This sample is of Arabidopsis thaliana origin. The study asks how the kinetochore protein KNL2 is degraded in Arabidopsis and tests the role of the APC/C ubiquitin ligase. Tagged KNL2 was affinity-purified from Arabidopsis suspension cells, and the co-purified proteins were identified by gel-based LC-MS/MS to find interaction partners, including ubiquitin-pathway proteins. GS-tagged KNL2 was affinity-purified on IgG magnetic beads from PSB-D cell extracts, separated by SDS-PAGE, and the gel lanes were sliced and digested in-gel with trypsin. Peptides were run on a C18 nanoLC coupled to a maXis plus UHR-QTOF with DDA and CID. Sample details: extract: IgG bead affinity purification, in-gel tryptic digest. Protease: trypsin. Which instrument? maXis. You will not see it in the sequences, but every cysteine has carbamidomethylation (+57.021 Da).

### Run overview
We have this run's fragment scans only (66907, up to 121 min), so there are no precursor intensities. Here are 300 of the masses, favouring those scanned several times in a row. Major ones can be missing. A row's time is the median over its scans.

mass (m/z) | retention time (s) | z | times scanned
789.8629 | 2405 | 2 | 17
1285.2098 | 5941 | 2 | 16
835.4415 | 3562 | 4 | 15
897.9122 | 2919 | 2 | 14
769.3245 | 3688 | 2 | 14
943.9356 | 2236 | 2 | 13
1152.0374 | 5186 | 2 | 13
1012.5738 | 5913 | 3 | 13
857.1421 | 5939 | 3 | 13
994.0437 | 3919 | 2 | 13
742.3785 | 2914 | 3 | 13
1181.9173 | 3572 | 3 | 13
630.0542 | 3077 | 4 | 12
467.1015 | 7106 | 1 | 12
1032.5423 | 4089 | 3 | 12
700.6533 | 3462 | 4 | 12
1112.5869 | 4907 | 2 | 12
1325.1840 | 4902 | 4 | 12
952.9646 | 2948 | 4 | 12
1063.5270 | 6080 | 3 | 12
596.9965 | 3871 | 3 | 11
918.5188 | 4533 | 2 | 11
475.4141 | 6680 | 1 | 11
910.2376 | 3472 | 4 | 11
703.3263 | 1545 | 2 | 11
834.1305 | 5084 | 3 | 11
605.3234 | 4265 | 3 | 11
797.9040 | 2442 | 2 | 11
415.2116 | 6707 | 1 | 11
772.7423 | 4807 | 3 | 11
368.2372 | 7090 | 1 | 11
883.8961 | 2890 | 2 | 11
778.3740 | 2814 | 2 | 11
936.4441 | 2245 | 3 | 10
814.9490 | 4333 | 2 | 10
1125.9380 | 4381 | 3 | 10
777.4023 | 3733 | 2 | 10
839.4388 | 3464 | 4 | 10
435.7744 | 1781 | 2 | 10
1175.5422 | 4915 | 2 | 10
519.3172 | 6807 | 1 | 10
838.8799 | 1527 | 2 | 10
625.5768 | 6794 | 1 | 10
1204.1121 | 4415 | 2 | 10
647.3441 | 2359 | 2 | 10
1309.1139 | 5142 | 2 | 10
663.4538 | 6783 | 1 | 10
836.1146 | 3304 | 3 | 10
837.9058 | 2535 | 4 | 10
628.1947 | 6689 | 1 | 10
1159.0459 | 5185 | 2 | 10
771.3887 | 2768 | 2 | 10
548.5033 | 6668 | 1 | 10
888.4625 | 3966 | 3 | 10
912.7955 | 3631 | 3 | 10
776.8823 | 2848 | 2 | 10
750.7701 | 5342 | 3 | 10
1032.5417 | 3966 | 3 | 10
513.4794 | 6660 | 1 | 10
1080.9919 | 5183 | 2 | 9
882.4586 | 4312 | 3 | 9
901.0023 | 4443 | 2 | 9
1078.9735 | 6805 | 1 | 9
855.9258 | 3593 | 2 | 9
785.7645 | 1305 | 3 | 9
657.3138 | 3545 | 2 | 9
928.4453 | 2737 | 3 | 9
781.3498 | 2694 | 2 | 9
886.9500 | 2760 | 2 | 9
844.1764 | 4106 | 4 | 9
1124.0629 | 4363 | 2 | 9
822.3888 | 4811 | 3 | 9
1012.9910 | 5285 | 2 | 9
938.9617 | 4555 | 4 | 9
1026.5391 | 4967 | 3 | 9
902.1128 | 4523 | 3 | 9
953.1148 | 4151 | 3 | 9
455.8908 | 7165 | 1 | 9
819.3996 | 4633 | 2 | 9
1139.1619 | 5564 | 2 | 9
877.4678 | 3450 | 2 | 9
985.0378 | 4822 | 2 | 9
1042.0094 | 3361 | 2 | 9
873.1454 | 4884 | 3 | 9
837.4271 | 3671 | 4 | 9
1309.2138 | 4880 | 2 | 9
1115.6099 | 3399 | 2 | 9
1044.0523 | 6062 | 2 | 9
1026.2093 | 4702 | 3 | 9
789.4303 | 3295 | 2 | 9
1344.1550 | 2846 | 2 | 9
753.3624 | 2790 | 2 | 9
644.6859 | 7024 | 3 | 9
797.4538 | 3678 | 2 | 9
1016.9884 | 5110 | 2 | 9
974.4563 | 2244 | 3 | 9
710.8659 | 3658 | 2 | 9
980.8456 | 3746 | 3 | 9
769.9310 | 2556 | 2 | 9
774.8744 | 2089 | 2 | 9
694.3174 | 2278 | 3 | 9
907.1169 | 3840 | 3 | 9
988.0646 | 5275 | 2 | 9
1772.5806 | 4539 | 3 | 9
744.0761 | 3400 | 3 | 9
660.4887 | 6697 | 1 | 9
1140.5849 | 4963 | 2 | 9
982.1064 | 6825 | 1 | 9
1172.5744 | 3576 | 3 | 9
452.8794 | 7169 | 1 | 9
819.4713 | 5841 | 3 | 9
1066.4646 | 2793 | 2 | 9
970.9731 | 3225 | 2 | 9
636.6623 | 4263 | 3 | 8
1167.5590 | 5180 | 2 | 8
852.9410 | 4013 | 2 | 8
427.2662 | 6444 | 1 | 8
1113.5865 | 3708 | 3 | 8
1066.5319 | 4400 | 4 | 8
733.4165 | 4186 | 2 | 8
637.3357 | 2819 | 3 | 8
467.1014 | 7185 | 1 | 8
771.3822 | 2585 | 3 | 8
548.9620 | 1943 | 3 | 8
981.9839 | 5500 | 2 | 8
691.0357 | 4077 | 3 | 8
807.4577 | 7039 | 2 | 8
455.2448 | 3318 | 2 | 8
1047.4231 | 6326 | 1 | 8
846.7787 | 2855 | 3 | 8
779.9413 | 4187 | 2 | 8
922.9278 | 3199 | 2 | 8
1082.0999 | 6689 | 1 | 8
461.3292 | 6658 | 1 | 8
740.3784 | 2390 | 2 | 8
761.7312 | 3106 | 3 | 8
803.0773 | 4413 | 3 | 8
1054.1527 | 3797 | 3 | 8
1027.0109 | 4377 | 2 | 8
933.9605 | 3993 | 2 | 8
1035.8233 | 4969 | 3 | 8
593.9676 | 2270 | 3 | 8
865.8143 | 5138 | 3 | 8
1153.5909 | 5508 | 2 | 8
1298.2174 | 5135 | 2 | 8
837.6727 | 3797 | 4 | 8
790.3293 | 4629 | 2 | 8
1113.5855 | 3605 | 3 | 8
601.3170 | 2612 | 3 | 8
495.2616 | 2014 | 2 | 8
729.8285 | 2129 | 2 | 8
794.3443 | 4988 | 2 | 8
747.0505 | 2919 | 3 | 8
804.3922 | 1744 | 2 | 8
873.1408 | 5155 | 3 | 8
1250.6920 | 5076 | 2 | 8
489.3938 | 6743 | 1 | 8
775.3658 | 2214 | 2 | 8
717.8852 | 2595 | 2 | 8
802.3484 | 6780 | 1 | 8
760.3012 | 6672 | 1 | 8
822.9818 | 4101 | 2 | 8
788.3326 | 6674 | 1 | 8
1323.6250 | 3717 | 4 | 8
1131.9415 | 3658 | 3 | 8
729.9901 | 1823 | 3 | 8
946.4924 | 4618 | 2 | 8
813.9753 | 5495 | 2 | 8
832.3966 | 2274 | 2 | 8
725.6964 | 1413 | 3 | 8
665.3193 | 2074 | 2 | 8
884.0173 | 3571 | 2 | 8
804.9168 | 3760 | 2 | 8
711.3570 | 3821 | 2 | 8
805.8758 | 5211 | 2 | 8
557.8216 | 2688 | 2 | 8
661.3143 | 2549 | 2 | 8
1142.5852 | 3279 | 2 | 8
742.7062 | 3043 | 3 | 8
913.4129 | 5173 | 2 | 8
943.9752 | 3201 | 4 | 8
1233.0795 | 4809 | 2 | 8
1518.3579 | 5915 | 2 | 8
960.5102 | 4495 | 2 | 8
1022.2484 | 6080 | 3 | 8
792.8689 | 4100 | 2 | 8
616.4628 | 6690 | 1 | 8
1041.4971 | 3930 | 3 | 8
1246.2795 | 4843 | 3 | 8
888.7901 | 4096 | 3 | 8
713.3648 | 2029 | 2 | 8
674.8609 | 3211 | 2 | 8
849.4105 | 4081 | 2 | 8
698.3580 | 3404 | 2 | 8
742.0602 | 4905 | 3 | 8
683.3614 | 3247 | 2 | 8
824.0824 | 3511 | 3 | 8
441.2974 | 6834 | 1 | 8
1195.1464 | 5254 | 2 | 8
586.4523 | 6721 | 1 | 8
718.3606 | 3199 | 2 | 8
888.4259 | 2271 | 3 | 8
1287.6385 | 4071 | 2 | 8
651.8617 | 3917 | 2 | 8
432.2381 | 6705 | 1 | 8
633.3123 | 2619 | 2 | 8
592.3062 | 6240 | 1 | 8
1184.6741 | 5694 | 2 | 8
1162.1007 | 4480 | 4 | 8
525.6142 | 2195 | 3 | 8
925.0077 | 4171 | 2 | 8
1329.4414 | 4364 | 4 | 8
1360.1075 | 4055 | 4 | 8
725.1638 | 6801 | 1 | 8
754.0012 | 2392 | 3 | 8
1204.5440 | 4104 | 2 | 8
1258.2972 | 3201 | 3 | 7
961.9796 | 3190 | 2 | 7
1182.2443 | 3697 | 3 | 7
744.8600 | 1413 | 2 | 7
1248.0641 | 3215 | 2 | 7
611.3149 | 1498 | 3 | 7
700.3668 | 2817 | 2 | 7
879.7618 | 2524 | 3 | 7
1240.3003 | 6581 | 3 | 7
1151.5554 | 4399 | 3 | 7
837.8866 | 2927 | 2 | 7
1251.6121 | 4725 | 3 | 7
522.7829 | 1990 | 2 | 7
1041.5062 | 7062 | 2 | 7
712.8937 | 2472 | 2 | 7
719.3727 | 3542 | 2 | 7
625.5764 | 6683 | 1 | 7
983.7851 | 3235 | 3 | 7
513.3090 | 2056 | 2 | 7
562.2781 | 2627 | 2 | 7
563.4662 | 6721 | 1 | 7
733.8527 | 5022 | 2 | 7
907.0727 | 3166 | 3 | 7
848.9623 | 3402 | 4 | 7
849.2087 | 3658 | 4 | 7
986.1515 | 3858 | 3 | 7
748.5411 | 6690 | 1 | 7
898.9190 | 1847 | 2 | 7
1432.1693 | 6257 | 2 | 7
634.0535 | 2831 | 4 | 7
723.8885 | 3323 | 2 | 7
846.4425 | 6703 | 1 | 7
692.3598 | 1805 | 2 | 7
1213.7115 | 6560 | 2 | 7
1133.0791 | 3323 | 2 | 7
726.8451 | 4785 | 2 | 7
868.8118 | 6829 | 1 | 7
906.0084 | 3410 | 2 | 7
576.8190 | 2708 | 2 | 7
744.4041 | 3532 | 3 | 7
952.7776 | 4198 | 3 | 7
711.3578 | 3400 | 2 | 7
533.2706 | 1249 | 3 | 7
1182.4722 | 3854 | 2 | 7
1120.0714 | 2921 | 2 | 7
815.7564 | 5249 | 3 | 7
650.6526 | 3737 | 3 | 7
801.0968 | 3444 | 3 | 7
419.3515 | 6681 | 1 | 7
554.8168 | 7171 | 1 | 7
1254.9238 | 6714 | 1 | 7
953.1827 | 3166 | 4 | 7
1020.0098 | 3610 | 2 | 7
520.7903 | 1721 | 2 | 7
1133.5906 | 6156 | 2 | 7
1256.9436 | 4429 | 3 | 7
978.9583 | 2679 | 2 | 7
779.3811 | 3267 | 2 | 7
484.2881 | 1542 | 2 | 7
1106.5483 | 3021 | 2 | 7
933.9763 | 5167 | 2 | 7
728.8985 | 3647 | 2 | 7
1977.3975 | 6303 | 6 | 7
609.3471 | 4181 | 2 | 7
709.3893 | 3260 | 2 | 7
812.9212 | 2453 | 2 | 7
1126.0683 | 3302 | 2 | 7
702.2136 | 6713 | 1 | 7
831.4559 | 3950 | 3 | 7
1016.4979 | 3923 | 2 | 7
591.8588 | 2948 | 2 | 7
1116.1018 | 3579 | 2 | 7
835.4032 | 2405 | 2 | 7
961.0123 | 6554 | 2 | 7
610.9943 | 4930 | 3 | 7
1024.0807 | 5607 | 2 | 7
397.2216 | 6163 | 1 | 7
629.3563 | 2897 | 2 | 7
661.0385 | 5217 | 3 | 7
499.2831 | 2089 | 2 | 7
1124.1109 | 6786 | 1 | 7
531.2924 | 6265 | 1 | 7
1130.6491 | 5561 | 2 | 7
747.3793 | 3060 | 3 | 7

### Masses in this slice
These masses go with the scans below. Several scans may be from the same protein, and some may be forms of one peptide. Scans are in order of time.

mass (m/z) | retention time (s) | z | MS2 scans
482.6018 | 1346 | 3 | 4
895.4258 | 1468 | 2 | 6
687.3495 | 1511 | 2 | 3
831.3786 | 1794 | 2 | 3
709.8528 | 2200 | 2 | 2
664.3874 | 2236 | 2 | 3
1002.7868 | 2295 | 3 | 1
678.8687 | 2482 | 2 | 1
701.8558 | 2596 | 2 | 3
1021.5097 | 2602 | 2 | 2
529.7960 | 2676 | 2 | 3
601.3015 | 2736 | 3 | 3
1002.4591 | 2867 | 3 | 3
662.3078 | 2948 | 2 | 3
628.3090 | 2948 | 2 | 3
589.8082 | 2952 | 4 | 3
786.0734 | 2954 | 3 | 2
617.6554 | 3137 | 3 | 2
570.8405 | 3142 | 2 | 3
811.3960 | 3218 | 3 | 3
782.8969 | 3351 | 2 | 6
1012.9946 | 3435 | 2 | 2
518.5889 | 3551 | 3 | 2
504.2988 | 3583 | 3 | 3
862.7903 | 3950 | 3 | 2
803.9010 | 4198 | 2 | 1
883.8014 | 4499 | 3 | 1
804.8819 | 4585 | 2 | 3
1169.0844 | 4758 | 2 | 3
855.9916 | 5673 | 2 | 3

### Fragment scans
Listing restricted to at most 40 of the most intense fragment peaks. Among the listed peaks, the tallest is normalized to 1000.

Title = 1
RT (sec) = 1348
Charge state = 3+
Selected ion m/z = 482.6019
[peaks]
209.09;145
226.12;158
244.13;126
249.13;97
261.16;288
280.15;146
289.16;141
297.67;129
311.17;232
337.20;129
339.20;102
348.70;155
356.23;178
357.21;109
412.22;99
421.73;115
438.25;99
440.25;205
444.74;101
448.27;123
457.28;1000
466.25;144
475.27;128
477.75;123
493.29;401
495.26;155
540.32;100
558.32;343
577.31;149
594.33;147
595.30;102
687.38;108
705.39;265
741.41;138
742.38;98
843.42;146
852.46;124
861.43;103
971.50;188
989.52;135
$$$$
Sequences that fit:
#1 KGVAHTFFTPVNK: 0.99
Peak identities: y2-NH3 244.13 | y2 261.16 | b6-NH3++ 289.16 | b6++ 297.67 | int(PVN) 311.17 | b4-NH3 339.20 | b4 356.23 | int(TPVN) 412.22 | y4-NH3 440.25 | b8++ 444.74 | y4 457.28 | b5 493.29 | b9++ 495.26 | y5-H2O 540.32 | y5 558.32 | b6-NH3 577.31 | b6 594.33 | y6-H2O 687.38 | y6 705.39 | b7 741.41 | y7 852.46 | b9-H2O 971.50 | b9 989.52

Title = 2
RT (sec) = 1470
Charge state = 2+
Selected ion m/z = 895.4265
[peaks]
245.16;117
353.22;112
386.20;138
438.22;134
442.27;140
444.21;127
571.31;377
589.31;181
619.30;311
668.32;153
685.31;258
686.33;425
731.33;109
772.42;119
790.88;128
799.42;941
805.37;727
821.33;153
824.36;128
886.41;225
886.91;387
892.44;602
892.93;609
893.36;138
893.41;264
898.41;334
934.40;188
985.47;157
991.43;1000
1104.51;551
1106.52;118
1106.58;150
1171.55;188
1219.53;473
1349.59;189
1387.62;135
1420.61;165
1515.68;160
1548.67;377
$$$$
Sequences that fit:
#1 KLEAEDLGEGESEQQK: 0.99
Peak identities: b3-H2O 353.22 | b4 442.27 | b5 571.31 | y5 619.30 | b6-H2O 668.32 | b13-H2O++ 685.31 | b6 686.33 | b7 799.42 | y7 805.37 | precursor-NH3++ 886.91 | y9 991.43 | y10 1104.51 | b11 1171.55 | y11 1219.53 | b13 1387.62 | b14 1515.68 | y14 1548.67

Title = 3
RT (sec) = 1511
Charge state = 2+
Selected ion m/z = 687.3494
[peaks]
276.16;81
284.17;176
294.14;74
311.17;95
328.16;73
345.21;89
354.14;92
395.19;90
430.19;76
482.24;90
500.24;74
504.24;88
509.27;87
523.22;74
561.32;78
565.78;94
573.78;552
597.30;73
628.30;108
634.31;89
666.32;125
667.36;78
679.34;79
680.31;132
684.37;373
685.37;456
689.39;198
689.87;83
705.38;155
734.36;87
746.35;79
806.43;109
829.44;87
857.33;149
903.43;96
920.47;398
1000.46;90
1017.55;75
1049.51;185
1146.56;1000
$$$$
Sequences that fit:
#1 NIPENTSTEQLK: 0.90
Peak identities: y10++ 573.78 | y6 705.38 | y7 806.43 | y8-NH3 903.43 | y8 920.47 | y9 1049.51 | y10 1146.56

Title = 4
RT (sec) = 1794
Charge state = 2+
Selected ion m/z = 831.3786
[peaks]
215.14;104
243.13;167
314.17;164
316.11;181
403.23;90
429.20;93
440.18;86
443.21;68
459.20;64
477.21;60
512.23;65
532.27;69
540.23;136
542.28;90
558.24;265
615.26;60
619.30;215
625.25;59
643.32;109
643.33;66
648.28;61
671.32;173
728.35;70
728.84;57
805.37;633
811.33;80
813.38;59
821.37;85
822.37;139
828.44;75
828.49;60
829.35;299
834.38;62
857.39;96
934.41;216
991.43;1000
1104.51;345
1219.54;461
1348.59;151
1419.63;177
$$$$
Relative to scan 2, the neutral mass is about 128.10 Da lighter. Recurring here: scan 2's y5, y7, y9, y10 and y11. Shifted by that mass: scan 2's b4 to 314.17 (b3 here), b5 to 443.21 (b4 here), b6 to 558.24 (b5 here), b7 to 671.32 (b6 here).
Sequences that fit:
#1 LEAEDLGEGESEQQK: 0.99
Peak identities: a2 215.14 | b2 243.13 | b3 314.17 | int(AED) 316.11 | y3 403.23 | int(AEDL) 429.20 | b4 443.21 | y4 532.27 | b5-H2O 540.23 | b5 558.24 | y5 619.30 | b6 671.32 | b7 728.35 | y7 805.37 | precursor-H2O++ 822.37 | b8 857.39 | y8 934.41 | y9 991.43 | y10 1104.51 | y11 1219.54 | y12 1348.59 | y13 1419.63

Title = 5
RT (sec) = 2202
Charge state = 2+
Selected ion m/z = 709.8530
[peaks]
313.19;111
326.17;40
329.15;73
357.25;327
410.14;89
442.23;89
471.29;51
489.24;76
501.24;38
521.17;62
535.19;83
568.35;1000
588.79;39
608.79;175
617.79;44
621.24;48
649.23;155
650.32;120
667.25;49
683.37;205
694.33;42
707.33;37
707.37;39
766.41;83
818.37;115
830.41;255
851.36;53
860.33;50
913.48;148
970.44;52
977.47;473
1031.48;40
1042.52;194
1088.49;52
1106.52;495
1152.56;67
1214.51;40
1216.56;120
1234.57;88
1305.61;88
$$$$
Sequences that fit:
#1 LAQEFM[+15.9949]DPNPIK: 0.99
Peak identities: b3 313.19 | int(AQE) 329.15 | y3 357.25 | int(FM[+15.9949]D) 410.14 | b4 442.23 | y4 471.29 | y8++ 489.24 | y5 568.35 | y10-H2O++ 608.79 | y10++ 617.79 | y6 683.37 | y7-CH4SO 766.41 | y7 830.41 | b7 851.36 | y8-CH4SO 913.48 | y8 977.47 | y9-CH4SO 1042.52 | y9 1106.52 | y10-H2O 1216.56 | y10 1234.57 | y11 1305.61

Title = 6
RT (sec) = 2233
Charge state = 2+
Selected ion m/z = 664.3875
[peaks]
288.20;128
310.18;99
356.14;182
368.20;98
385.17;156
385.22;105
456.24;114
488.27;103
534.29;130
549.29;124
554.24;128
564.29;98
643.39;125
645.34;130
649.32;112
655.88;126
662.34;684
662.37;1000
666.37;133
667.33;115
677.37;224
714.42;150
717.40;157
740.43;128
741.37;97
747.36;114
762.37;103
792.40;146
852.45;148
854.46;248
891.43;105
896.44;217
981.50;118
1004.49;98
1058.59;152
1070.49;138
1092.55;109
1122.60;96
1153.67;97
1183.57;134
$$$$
Sequences that fit:
#1 LRDLIESNVLR: 0.90
Peak identities: y2 288.20 | b3-NH3 368.20 | b3 385.22 | precursor-NH3++ 655.88 | y6 717.40 | b6 740.43 | y9 1058.59 | b10 1153.67

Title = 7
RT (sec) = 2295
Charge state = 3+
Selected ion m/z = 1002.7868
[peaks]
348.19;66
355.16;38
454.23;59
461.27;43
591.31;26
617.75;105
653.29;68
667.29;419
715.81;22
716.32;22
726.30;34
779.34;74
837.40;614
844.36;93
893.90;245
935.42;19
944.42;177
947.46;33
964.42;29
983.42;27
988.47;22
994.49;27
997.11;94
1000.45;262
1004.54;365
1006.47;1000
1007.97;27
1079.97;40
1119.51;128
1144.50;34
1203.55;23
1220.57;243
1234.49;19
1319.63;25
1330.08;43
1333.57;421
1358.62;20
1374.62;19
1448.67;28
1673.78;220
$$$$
Sequences that fit:
#1 HTEENHEVEEVPQEVTN[+0.9840]GVEEELSNK: 0.80
Peak identities: y3 348.19 | int(PQE) 355.16 | int(EVPQ) 454.23 | y4 461.27 | b10++ 617.75 | b11++ 667.29 | b12++ 715.81 | y13-NH3++ 716.32 | y15++ 837.40 | b14++ 844.36 | b15++ 893.90 | b16-H2O++ 935.42 | b16++ 944.42 | y8 947.46 | precursor-NH3+++ 997.11 | b19++ 1079.97 | y10 1119.51 | b20++ 1144.50 | y11-NH3 1203.55 | y11 1220.57 | b10 1234.49 | y12 1319.63 | b23++ 1330.08 | b11 1333.57 | y13 1448.67 | y15 1673.78

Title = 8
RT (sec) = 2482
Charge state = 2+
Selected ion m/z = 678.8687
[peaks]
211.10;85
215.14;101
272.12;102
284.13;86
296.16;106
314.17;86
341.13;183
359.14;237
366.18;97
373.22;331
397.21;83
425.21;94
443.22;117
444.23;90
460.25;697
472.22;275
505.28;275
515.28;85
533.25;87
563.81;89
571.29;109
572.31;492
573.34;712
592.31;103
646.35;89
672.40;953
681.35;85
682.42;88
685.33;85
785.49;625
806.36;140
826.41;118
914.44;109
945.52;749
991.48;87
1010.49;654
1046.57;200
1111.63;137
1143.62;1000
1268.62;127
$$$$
Sequences that fit:
#1 VNPTCLVLSPTR: 0.99
Peak identities: int(PTC-H2O) 341.13 | int(PTC) 359.14 | y3 373.22 | y4 460.25 | int(PTCL) 472.22 | int(PTCLV) 571.29 | y10++ 572.31 | y5 573.34 | y6 672.40 | b6 685.33 | y7 785.49 | y8 945.52 | y9 1046.57 | y10 1143.62

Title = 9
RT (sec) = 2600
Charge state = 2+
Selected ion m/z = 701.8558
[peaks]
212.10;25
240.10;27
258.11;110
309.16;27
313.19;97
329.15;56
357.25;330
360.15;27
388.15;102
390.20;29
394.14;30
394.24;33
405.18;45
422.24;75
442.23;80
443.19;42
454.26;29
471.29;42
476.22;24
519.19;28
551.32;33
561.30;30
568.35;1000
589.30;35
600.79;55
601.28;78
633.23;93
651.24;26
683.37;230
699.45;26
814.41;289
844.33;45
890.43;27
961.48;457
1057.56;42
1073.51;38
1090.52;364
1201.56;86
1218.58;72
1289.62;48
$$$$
Compared with scan 5, this peptide measures about 15.99 Da lighter. Shared peaks include scan 5's b3, b4, y3, y4, y5 and y6. Moved by the same mass: scan 5's y7 to 814.41, y8 to 961.48, y9 to 1090.52, y10 to 1218.58, y11 to 1289.62.
Sequences that fit:
#1 LAQEFMDPNPIK: 0.99
Peak identities: int(PN) 212.10 | int(QE-H2O) 240.10 | int(QE) 258.11 | int(PNP) 309.16 | b3 313.19 | int(AQE) 329.15 | y3 357.25 | int(FMD) 394.14 | int(QEF) 405.18 | int(PNPI) 422.24 | b4 442.23 | y4-NH3 454.26 | y4 471.29 | int(AQEF) 476.22 | y5-NH3 551.32 | a5 561.30 | y5 568.35 | b5 589.30 | y10-H2O++ 600.79 | y10-NH3++ 601.28 | y6 683.37 | y7 814.41 | y8 961.48 | y9 1090.52 | y10-NH3 1201.56 | y10 1218.58 | y11 1289.62

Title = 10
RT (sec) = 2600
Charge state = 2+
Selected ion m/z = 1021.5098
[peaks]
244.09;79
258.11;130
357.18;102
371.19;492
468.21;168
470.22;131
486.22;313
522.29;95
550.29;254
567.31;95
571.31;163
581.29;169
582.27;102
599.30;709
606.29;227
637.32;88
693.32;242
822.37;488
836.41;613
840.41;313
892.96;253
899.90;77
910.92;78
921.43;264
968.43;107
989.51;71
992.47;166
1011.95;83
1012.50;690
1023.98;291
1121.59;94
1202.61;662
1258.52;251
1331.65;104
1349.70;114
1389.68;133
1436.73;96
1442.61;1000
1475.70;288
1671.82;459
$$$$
Sequences that fit:
#1 QELPVSGEPLAVESPM[+15.9949]TNK: 0.99
Peak identities: b2 258.11 | b3 371.19 | int(PVSGE) 470.22 | b5-NH3 550.29 | b5 567.31 | y5 606.29 | b6-NH3 637.32 | y6 693.32 | y7 822.37 | y16++ 836.41 | b8 840.41 | y17++ 892.96 | y8 921.43 | precursor-CH4SO++ 989.51 | y9 992.47 | precursor-H2O++ 1012.50 | b11 1121.59 | y11 1202.61 | y12 1331.65 | b13 1349.70 | b14 1436.73 | y14 1475.70 | y16 1671.82
Likely interfering peptide: EIDQLPSPTSSNHDLDADS (2+), giving b4 486.22 | b5 599.30 | y12 1258.52 | y14 1442.61

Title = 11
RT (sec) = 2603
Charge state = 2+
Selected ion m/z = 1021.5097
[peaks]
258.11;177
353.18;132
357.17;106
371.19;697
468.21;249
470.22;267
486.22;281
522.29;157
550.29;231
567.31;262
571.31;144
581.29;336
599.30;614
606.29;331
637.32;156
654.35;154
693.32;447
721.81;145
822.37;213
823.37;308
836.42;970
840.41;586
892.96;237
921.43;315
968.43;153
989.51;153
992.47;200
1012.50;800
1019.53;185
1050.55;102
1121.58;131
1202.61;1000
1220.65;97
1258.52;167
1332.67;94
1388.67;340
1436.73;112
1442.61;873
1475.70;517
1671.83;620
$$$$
Same precursor as scan 10 and at about the same time. The peaks in common include that scan's y7, y8, y9, y11, y14, y16, y16++ and y17++.
Sequences that fit:
#1 QELPVSGEPLAVESPM[+15.9949]TNK: 0.99
Peak identities: b2 258.11 | b3-H2O 353.18 | b3 371.19 | int(PVSGE) 470.22 | b5-NH3 550.29 | b5 567.31 | y5 606.29 | b6-NH3 637.32 | b6 654.35 | y6 693.32 | y7 822.37 | y16++ 836.42 | b8 840.41 | y17++ 892.96 | y8 921.43 | precursor-CH4SO++ 989.51 | y9 992.47 | precursor-H2O++ 1012.50 | b10 1050.55 | b11 1121.58 | y11 1202.61 | b12 1220.65 | b13-NH3 1332.67 | y13 1388.67 | b14 1436.73 | y14 1475.70 | y16 1671.83
Likely interfering peptide: EIDQLPSPTSSNHDLDADS (2+), giving b4 486.22 | b5 599.30 | y12 1258.52 | y14 1442.61

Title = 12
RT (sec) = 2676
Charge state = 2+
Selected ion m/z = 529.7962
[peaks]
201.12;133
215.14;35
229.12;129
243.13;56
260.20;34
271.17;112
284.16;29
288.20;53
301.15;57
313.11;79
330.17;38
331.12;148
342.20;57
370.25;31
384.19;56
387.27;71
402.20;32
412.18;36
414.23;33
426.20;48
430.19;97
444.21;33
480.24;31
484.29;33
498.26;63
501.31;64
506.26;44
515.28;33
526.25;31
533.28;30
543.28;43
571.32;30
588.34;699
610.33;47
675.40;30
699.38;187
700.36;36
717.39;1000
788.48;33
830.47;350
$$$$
Sequences that fit:
#1 DLIESNVLR: 0.99
Peak identities: a2 201.12 | int(IE-CO) 215.14 | b2 229.12 | int(IE) 243.13 | y2-NH3 271.17 | y2 288.20 | int(SNV) 301.15 | int(ESN-H2O) 313.11 | int(IES) 330.17 | int(ESN) 331.12 | b3 342.20 | y3-NH3 370.25 | y3 387.27 | int(SNVL) 414.23 | int(ESNV) 430.19 | int(IESN) 444.21 | y4-NH3 484.29 | y4 501.31 | y5-NH3 571.32 | y5 588.34 | y6-H2O 699.38 | y6-NH3 700.36 | y6 717.39 | y7 830.47

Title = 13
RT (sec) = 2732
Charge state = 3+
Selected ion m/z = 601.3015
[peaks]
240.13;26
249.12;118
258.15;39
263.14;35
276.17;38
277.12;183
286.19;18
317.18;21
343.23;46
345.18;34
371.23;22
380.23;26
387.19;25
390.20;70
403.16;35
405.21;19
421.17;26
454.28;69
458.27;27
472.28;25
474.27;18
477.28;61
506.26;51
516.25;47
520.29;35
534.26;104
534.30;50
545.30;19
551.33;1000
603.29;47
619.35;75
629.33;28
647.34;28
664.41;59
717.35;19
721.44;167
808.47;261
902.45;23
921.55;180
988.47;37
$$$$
Sequences that fit:
#1 TFEKPSPIQSHTWPF: 0.50
Peak identities: b2 249.12 | y2 263.14 | b4 506.26

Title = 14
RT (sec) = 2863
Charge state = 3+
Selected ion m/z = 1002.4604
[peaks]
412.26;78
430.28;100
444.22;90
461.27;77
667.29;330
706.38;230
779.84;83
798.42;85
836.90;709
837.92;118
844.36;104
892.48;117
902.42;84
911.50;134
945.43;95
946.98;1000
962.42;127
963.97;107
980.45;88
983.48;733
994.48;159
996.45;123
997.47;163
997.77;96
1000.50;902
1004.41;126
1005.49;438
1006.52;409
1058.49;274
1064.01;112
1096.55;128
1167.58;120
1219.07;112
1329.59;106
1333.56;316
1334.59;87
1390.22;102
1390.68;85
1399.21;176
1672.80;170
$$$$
Sequences that fit:
#1 HTEENHEVEEVPQEVTNGVEEELSNK: 0.60
Peak identities: y4 461.27 | b11++ 667.29 | b13++ 779.84 | y15++ 836.90 | b14++ 844.36 | precursor-H2O+++ 996.45 | b23++ 1329.59 | b11 1333.56 | y15 1672.80

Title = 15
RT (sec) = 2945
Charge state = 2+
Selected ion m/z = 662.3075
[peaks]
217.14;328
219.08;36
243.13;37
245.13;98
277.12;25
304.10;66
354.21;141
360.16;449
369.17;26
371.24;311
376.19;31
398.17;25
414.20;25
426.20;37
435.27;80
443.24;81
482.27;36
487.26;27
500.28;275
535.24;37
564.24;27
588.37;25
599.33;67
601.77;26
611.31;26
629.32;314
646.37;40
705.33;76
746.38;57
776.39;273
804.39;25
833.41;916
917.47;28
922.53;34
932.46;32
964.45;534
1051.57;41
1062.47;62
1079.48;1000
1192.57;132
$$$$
Sequences that fit:
#1 MLDMGFEEPVR: 0.99
Peak identities: a2 217.14 | b2 245.13 | int(FE) 277.12 | int(DMG) 304.10 | y3-NH3 354.21 | b3 360.16 | y3 371.24 | y4-H2O 482.27 | y4 500.28 | y5-H2O 611.31 | y5 629.32 | y6 776.39 | y7 833.41 | y8 964.45 | y9 1079.48 | y10 1192.57

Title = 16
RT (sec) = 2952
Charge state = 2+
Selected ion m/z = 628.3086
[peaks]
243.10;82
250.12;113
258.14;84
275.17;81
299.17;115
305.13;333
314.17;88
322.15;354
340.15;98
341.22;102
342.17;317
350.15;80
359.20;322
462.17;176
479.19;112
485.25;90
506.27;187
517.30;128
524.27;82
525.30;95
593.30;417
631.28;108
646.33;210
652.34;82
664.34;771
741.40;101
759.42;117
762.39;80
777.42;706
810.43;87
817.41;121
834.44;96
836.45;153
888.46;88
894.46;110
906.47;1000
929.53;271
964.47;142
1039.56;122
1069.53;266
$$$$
Sequences that fit:
#1 WYEIASFPSR: 0.99
Peak identities: a2 322.15 | y3-NH3 342.17 | b2 350.15 | y3 359.20 | b3 479.19 | y4 506.27 | y5 593.30 | y6-H2O 646.33 | y6 664.34 | y7-H2O 759.42 | y7 777.42 | y8-H2O 888.46 | y8 906.47 | y9 1069.53

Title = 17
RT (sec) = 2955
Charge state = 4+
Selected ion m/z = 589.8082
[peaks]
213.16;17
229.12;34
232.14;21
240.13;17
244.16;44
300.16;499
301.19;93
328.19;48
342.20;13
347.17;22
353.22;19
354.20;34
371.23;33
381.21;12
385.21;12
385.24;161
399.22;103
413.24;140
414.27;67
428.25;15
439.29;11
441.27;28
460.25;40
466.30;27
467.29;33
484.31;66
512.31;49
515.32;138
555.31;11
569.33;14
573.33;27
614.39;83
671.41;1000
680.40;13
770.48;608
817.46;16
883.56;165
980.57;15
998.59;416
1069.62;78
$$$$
Sequences that fit:
#1 TFEKPSPIQSHTWPFLLDGR: 0.90
Peak identities: y2 232.14 | y3 347.17 | y4 460.25 | y5 573.33 | y7 817.46

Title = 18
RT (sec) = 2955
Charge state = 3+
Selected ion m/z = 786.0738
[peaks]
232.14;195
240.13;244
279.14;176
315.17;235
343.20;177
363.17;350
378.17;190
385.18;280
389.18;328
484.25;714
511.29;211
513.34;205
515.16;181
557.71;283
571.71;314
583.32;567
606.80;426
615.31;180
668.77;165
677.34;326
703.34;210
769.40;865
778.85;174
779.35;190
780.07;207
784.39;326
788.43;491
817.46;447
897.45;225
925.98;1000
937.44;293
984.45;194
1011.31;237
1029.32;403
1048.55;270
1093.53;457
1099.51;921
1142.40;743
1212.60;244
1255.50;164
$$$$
Sequences that fit:
#1 TFEKPSPIQSHTWPFLLDGR: 0.90
Peak identities: y2 232.14 | b3 378.17 | int(TWP) 385.18 | b12++ 677.34 | precursor-H2O+++ 780.07 | y7 817.46 | y16++ 925.98

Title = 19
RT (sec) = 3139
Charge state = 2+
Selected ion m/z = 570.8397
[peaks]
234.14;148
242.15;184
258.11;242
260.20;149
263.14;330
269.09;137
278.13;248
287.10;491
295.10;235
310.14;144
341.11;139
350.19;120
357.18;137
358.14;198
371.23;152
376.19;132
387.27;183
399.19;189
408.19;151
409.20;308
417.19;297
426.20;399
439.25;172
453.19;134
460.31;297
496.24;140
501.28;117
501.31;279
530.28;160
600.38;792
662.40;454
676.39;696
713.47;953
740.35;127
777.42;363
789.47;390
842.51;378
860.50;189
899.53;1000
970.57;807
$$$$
Sequences that fit:
#1 GLAGELVNVLR: 0.99
Peak identities: b3 242.15 | int(AGE) 258.11 | y3 387.27 | y4 501.31 | y5 600.38 | y6 713.47 | y7 842.51 | y8 899.53 | y9 970.57

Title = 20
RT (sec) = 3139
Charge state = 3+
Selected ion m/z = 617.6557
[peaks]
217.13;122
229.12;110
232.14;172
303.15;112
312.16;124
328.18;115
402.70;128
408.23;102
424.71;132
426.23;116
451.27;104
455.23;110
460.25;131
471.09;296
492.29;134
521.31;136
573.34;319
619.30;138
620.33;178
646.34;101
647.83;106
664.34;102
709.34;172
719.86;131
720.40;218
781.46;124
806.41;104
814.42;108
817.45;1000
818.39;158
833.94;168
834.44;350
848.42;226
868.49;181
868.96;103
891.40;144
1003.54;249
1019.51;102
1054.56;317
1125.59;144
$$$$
Relative to scan 18, this peptide measures about 505.25 Da lighter. Recurring here: scan 18's y2 and y7. Shifted by that mass, divided by the ion's charge: scan 18's b12++ to 424.71 (b8++ here).
Sequences that fit:
#1 PSPIQSHTWPFLLDGR: 0.90
Peak identities: int(LD) 229.12 | y2 232.14 | b8++ 424.71 | int(SPIQ) 426.23 | y4 460.25 | y5 573.34 | int(PIQSHT) 664.34 | y12-H2O++ 719.86 | y6 720.40 | y7 817.45 | y14++ 833.94 | b8 848.42 | y8 1003.54

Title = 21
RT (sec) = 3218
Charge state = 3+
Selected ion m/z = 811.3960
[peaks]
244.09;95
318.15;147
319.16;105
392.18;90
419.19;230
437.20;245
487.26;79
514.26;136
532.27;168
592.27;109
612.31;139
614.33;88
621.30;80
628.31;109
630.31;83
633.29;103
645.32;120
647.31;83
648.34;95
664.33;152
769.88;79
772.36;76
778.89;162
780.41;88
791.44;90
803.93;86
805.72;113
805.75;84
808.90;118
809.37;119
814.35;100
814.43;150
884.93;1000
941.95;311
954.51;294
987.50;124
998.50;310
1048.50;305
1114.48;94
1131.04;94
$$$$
Sequences that fit:
#1 ATYTLNPDGTIHVLNETWSN[+0.9840]GK: 0.80
Peak identities: int(NE) 244.09 | b3-H2O 318.15 | y3 319.16 | b4-H2O 419.19 | b4 437.20 | b5-H2O 532.27 | y5 592.27 | int(PDGTIH) 621.30 | b6-NH3 647.31 | b6 664.33 | y14-H2O++ 769.88 | y14++ 778.89 | precursor-NH3+++ 805.72 | y16++ 884.93 | y17++ 941.95 | y18++ 998.50 | b19-H2O++ 1048.50

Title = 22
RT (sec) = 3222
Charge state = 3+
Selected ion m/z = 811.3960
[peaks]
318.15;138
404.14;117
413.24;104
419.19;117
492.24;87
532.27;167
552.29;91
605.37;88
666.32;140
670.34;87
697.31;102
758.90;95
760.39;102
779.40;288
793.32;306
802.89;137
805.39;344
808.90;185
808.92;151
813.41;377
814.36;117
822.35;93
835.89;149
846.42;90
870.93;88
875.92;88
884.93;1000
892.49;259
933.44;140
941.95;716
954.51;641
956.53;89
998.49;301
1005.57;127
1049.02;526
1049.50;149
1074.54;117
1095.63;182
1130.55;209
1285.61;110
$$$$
Sequences that fit:
#1 ATYTLNPDGTIHVLNETWSN[+0.9840]GK: 0.80
#2 ATYTLNPDGTIHVLN[+0.9840]ETWSNGK: 0.05
Peak identities for the first candidate: b3-H2O 318.15 | b4-H2O 419.19 | b5-H2O 532.27 | precursor-H2O+++ 805.39 | y7 822.35 | y16-H2O++ 875.92 | y16++ 884.93 | b9 933.44 | y17++ 941.95 | y18++ 998.49 | y19++ 1049.02 | y9 1049.50 | y20++ 1130.55 | y11 1285.61

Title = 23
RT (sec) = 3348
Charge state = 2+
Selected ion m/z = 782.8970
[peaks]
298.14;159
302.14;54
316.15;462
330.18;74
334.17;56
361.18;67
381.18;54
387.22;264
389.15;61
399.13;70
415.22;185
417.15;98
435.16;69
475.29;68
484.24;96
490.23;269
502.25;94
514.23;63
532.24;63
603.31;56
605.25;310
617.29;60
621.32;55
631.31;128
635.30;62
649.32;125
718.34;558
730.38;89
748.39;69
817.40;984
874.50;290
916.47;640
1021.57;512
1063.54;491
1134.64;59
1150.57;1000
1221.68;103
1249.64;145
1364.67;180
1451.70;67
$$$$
Sequences that fit:
#1 LSDVSFVVLDEADR: 0.99
Peak identities: b3-H2O 298.14 | int(SDV) 302.14 | b3 316.15 | int(VSF) 334.17 | y3 361.18 | a4 387.22 | b4 415.22 | b5-H2O 484.24 | y4 490.23 | b5 502.25 | y5 605.25 | a6 621.32 | b6-H2O 631.31 | b6 649.32 | y6 718.34 | b7-H2O 730.38 | b7 748.39 | y7 817.40 | y8 916.47 | y9 1063.54 | y10 1150.57 | y11 1249.64 | y12 1364.67 | y13 1451.70

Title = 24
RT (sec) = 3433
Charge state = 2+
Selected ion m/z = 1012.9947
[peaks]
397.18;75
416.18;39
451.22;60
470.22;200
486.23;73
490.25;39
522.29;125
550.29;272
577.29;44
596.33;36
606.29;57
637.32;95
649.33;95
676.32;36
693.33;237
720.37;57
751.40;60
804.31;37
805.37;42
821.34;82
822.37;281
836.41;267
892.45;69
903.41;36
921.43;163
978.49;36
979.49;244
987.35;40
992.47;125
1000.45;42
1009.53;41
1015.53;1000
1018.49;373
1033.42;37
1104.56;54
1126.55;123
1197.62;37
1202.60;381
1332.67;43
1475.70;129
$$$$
Relative to scan 11, the neutral mass is about 17.03 Da lighter. Shared peaks include that scan's y5, y6, y7, y8, y9, y11, y14 and y16++. Moved by the same mass: that scan's b5 to 550.29, b6 to 637.32, b11 to 1104.56.
Sequences that fit:
#1 [-17.0265]-QELPVSGEPLAVESPM[+15.9949]TNK: 0.99
Peak identities: b4 451.22 | int(PVSGE) 470.22 | a5 522.29 | b5 550.29 | y5 606.29 | b6 637.32 | b7-H2O 676.32 | y6 693.33 | b8-H2O 805.37 | y7 822.37 | y16++ 836.41 | b9-NH3 903.41 | y8 921.43 | y9 992.47 | b11 1104.56 | y11 1202.60 | b13 1332.67 | y14 1475.70

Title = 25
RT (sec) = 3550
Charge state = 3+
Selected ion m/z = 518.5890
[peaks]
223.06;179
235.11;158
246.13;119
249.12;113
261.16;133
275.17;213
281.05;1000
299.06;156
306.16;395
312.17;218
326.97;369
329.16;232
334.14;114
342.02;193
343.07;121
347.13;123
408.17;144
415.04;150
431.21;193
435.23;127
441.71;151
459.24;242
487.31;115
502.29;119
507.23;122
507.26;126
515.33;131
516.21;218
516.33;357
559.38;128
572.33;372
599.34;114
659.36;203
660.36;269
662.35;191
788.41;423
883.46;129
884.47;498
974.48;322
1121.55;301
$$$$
Sequences that fit:
#1 FSTPFWESIFHR: 0.99
Peak identities: b2 235.11 | y2 312.17 | int(PFW) 431.21 | y3 459.24 | y4 572.33 | y5 659.36 | y6 788.41 | y7 974.48 | y8 1121.55

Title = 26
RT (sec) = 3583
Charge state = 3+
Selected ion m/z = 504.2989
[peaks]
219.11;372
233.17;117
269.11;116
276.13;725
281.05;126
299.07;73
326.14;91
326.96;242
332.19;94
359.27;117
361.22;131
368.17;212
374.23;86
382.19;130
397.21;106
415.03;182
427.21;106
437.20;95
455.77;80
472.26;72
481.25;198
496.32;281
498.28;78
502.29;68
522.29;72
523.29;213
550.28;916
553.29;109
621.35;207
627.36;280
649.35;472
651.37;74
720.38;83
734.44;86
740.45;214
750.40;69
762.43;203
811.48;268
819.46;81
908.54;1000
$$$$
Sequences that fit:
#1 TLAFGIPAIMHVLK: 0.90
Peak identities: int(AFG) 276.13 | int(LAF) 332.19 | y3 359.27 | int(MHV) 368.17 | int(IMH) 382.19 | b5-H2O 472.26 | y4 496.32 | int(PAIMH) 550.28 | y5 627.36 | int(PAIMHV) 649.35 | y6 740.45 | y7 811.48 | y8 908.54

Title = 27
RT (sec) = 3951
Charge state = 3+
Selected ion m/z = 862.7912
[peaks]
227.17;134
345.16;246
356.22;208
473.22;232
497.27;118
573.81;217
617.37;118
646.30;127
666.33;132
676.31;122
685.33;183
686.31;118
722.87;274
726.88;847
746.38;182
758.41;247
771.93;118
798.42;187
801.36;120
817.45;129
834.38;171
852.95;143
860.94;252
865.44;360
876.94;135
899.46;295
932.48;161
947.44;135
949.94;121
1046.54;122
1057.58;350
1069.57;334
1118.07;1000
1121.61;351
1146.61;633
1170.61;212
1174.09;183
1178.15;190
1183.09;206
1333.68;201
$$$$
Sequences that fit: unassigned

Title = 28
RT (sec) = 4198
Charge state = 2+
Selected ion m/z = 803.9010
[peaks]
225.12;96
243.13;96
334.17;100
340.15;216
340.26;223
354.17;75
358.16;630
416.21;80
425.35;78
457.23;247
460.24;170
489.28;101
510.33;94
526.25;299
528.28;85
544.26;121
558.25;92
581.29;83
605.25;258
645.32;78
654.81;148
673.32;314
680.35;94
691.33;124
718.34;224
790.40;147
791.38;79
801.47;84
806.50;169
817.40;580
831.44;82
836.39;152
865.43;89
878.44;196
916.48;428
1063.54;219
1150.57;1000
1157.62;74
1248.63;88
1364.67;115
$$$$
Relative to scan 23, the neutral mass is about 42.01 Da heavier. Shared peaks include that scan's y5, y6, y7, y8, y9, y10 and y12. Shifted by that mass: that scan's b3 to 358.16, b4 to 457.23, b5 to 544.26, b6 to 691.33, b7 to 790.40.
Sequences that fit:
#1 [+42.0106]-LSDVSFVVLDEADR: 0.90
Peak identities: b2-H2O 225.12 | b2 243.13 | int(VSF) 334.17 | b3-H2O 340.15 | b3 358.16 | b4 457.23 | b5-H2O 526.25 | b5 544.26 | y5 605.25 | b6-H2O 673.32 | b6 691.33 | y6 718.34 | b7 790.40 | y7 817.40 | y8 916.48 | y9 1063.54 | y10 1150.57 | y12 1364.67

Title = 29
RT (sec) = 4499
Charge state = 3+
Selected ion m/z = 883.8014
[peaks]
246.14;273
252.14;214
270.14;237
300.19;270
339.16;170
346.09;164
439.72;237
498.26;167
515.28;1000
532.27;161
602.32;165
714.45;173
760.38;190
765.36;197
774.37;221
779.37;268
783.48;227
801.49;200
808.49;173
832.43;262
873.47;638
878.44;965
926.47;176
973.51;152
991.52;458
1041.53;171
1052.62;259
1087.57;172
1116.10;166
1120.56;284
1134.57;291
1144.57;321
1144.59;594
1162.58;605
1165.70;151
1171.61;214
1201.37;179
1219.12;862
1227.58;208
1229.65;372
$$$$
Sequences that fit:
#1 VIIGSVDLAANHDVMQIIEVLDER: 0.90
Peak identities: y4 532.27 | y6 760.38 | b16++ 832.43 | y7 873.47 | b21++ 1116.10 | y21++ 1162.58 | y22++ 1219.12 | b23-NH3++ 1229.65

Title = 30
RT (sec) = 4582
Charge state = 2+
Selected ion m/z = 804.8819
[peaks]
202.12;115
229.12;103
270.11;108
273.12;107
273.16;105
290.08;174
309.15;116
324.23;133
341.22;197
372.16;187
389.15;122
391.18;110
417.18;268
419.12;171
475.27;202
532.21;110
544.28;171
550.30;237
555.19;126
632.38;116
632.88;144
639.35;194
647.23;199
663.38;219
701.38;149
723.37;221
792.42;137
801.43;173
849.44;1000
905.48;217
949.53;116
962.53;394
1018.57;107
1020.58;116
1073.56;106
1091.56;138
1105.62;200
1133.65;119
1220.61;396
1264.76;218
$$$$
Sequences that fit:
#1 DLCEEIGEIFEVR: 0.99
Peak identities: b2 229.12 | int(CE) 290.08 | b3 389.15 | int(CEE) 419.12 | int(LCEE) 532.21 | y4 550.30 | b5 647.23 | y5 663.38 | y6 792.42 | y7 849.44 | y8 962.53 | y9-H2O 1073.56 | y9 1091.56 | y10 1220.61

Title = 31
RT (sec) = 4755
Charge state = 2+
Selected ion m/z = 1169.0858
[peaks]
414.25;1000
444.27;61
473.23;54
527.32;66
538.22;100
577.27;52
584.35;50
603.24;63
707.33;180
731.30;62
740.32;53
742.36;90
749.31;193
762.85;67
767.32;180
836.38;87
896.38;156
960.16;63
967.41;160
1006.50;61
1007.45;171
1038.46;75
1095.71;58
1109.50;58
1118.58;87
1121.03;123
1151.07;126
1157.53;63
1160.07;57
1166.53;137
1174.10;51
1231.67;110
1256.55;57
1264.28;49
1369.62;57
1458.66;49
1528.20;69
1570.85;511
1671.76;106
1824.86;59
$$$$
Sequences that fit:
#1 DASYTTQPLELLNALSFDNPK: 0.90
Peak identities: y4 473.23 | b5 538.22 | y6 707.33 | b7-H2O 749.31 | b7 767.32 | y10 1118.58 | precursor-H2O++ 1160.07 | y11 1231.67 | y14 1570.85

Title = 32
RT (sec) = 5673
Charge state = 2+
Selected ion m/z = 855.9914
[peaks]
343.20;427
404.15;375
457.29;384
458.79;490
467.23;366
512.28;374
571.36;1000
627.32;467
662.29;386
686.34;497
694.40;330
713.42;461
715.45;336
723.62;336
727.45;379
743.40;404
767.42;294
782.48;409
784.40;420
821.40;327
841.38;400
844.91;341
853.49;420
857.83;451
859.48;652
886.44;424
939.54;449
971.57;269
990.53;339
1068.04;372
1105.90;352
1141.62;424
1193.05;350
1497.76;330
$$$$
Sequences that fit:
#1 REGFIVRIIM[+15.9949]LYGK: 0.45
Peak identities: y5 627.32 | y12++ 713.42 | y7 853.49 | b8 971.57

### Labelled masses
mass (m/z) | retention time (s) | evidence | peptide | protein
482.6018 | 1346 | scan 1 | KGVAHTFFTPVNK | a variant or close relative of RH5
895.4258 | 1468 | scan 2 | KLEAEDLGEGESEQQK | RH5
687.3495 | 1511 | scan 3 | NIPENTSTEQLK | LIF2
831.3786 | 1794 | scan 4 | LEAEDLGEGESEQQK | RH5
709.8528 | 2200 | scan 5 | LAQEFM[+15.9949]DPNPIK | RH5
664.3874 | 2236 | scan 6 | LRDLIESNVLR | RH5
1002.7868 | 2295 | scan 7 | HTEENHEVEEVPQEVTN[+0.9840]GVEEELSNK (uncertain) | RH5, if the peptide is right
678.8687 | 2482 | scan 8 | VNPTCLVLSPTR | RH5
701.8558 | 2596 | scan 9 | LAQEFMDPNPIK | RH5
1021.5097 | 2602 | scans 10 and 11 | QELPVSGEPLAVESPM[+15.9949]TNK | RH5
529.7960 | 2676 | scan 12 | DLIESNVLR | RH5
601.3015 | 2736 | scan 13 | TFEKPSPIQSHTWPF (only a guess) | RH5, if the peptide is right
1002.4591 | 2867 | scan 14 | HTEENHEVEEVPQEVTNGVEEELSNK (uncertain) | RH5, if the peptide is right
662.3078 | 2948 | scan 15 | MLDMGFEEPVR | RH5
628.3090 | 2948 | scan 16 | WYEIASFPSR | TIL
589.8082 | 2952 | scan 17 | TFEKPSPIQSHTWPFLLDGR | RH5
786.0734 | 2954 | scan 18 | TFEKPSPIQSHTWPFLLDGR | RH5
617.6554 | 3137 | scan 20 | PSPIQSHTWPFLLDGR | RH5
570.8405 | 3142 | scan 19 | GLAGELVNVLR | RH5
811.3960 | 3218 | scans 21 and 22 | ATYTLNPDGTIHVLNETWSN[+0.9840]GK (site uncertain) | TIL
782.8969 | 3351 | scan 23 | LSDVSFVVLDEADR | RH5
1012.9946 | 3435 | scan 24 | [-17.0265]-QELPVSGEPLAVESPM[+15.9949]TNK | RH5
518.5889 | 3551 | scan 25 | FSTPFWESIFHR | BIG5
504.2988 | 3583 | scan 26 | TLAFGIPAIMHVLK | RH5
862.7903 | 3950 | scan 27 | no label | -
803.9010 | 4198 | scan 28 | [+42.0106]-LSDVSFVVLDEADR | RH5
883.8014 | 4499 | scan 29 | VIIGSVDLAANHDVMQIIEVLDER | RH5
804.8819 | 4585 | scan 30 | DLCEEIGEIFEVR | LIF2
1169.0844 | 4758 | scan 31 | DASYTTQPLELLNALSFDNPK | BIG5
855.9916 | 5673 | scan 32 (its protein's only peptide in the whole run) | REGFIVRIIM[+15.9949]LYGK (only a guess) | At1g80150, if the peptide is right (rests on one peptide)

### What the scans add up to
- Scans 1, 2, 4, 5, 6, 8, 9, 10, 11, 12, 15, 17, 18, 19, 20, 23, 24, 26, 28 and 29: 15 peptides of DEAD-box ATP-dependent RNA helicase 5 (RH5, Q9C551) or of its close relatives. Scans 7, 13 and 14 may belong here too.
- Scans 3 and 30: 2 peptides of Heterogeneous nuclear ribonucleoprotein Q (LIF2, Q9ASP6). These scans cover residues 134-146 and 298-309 of its 495 residues.
- Scans 16 and 22: 2 peptides of Temperature-induced lipocalin-1 (TIL, Q9FGT8). These scans cover residues 22-31 and 42-63 of its 186 residues. Scan 21 may belong here too.
- Scans 25 and 31: 2 peptides of Brefeldin A-inhibited guanine nucleotide-exchange protein 5 (BIG5, F4IXW2). These scans cover residues 1269-1280 and 1382-1402 of its 1739 residues.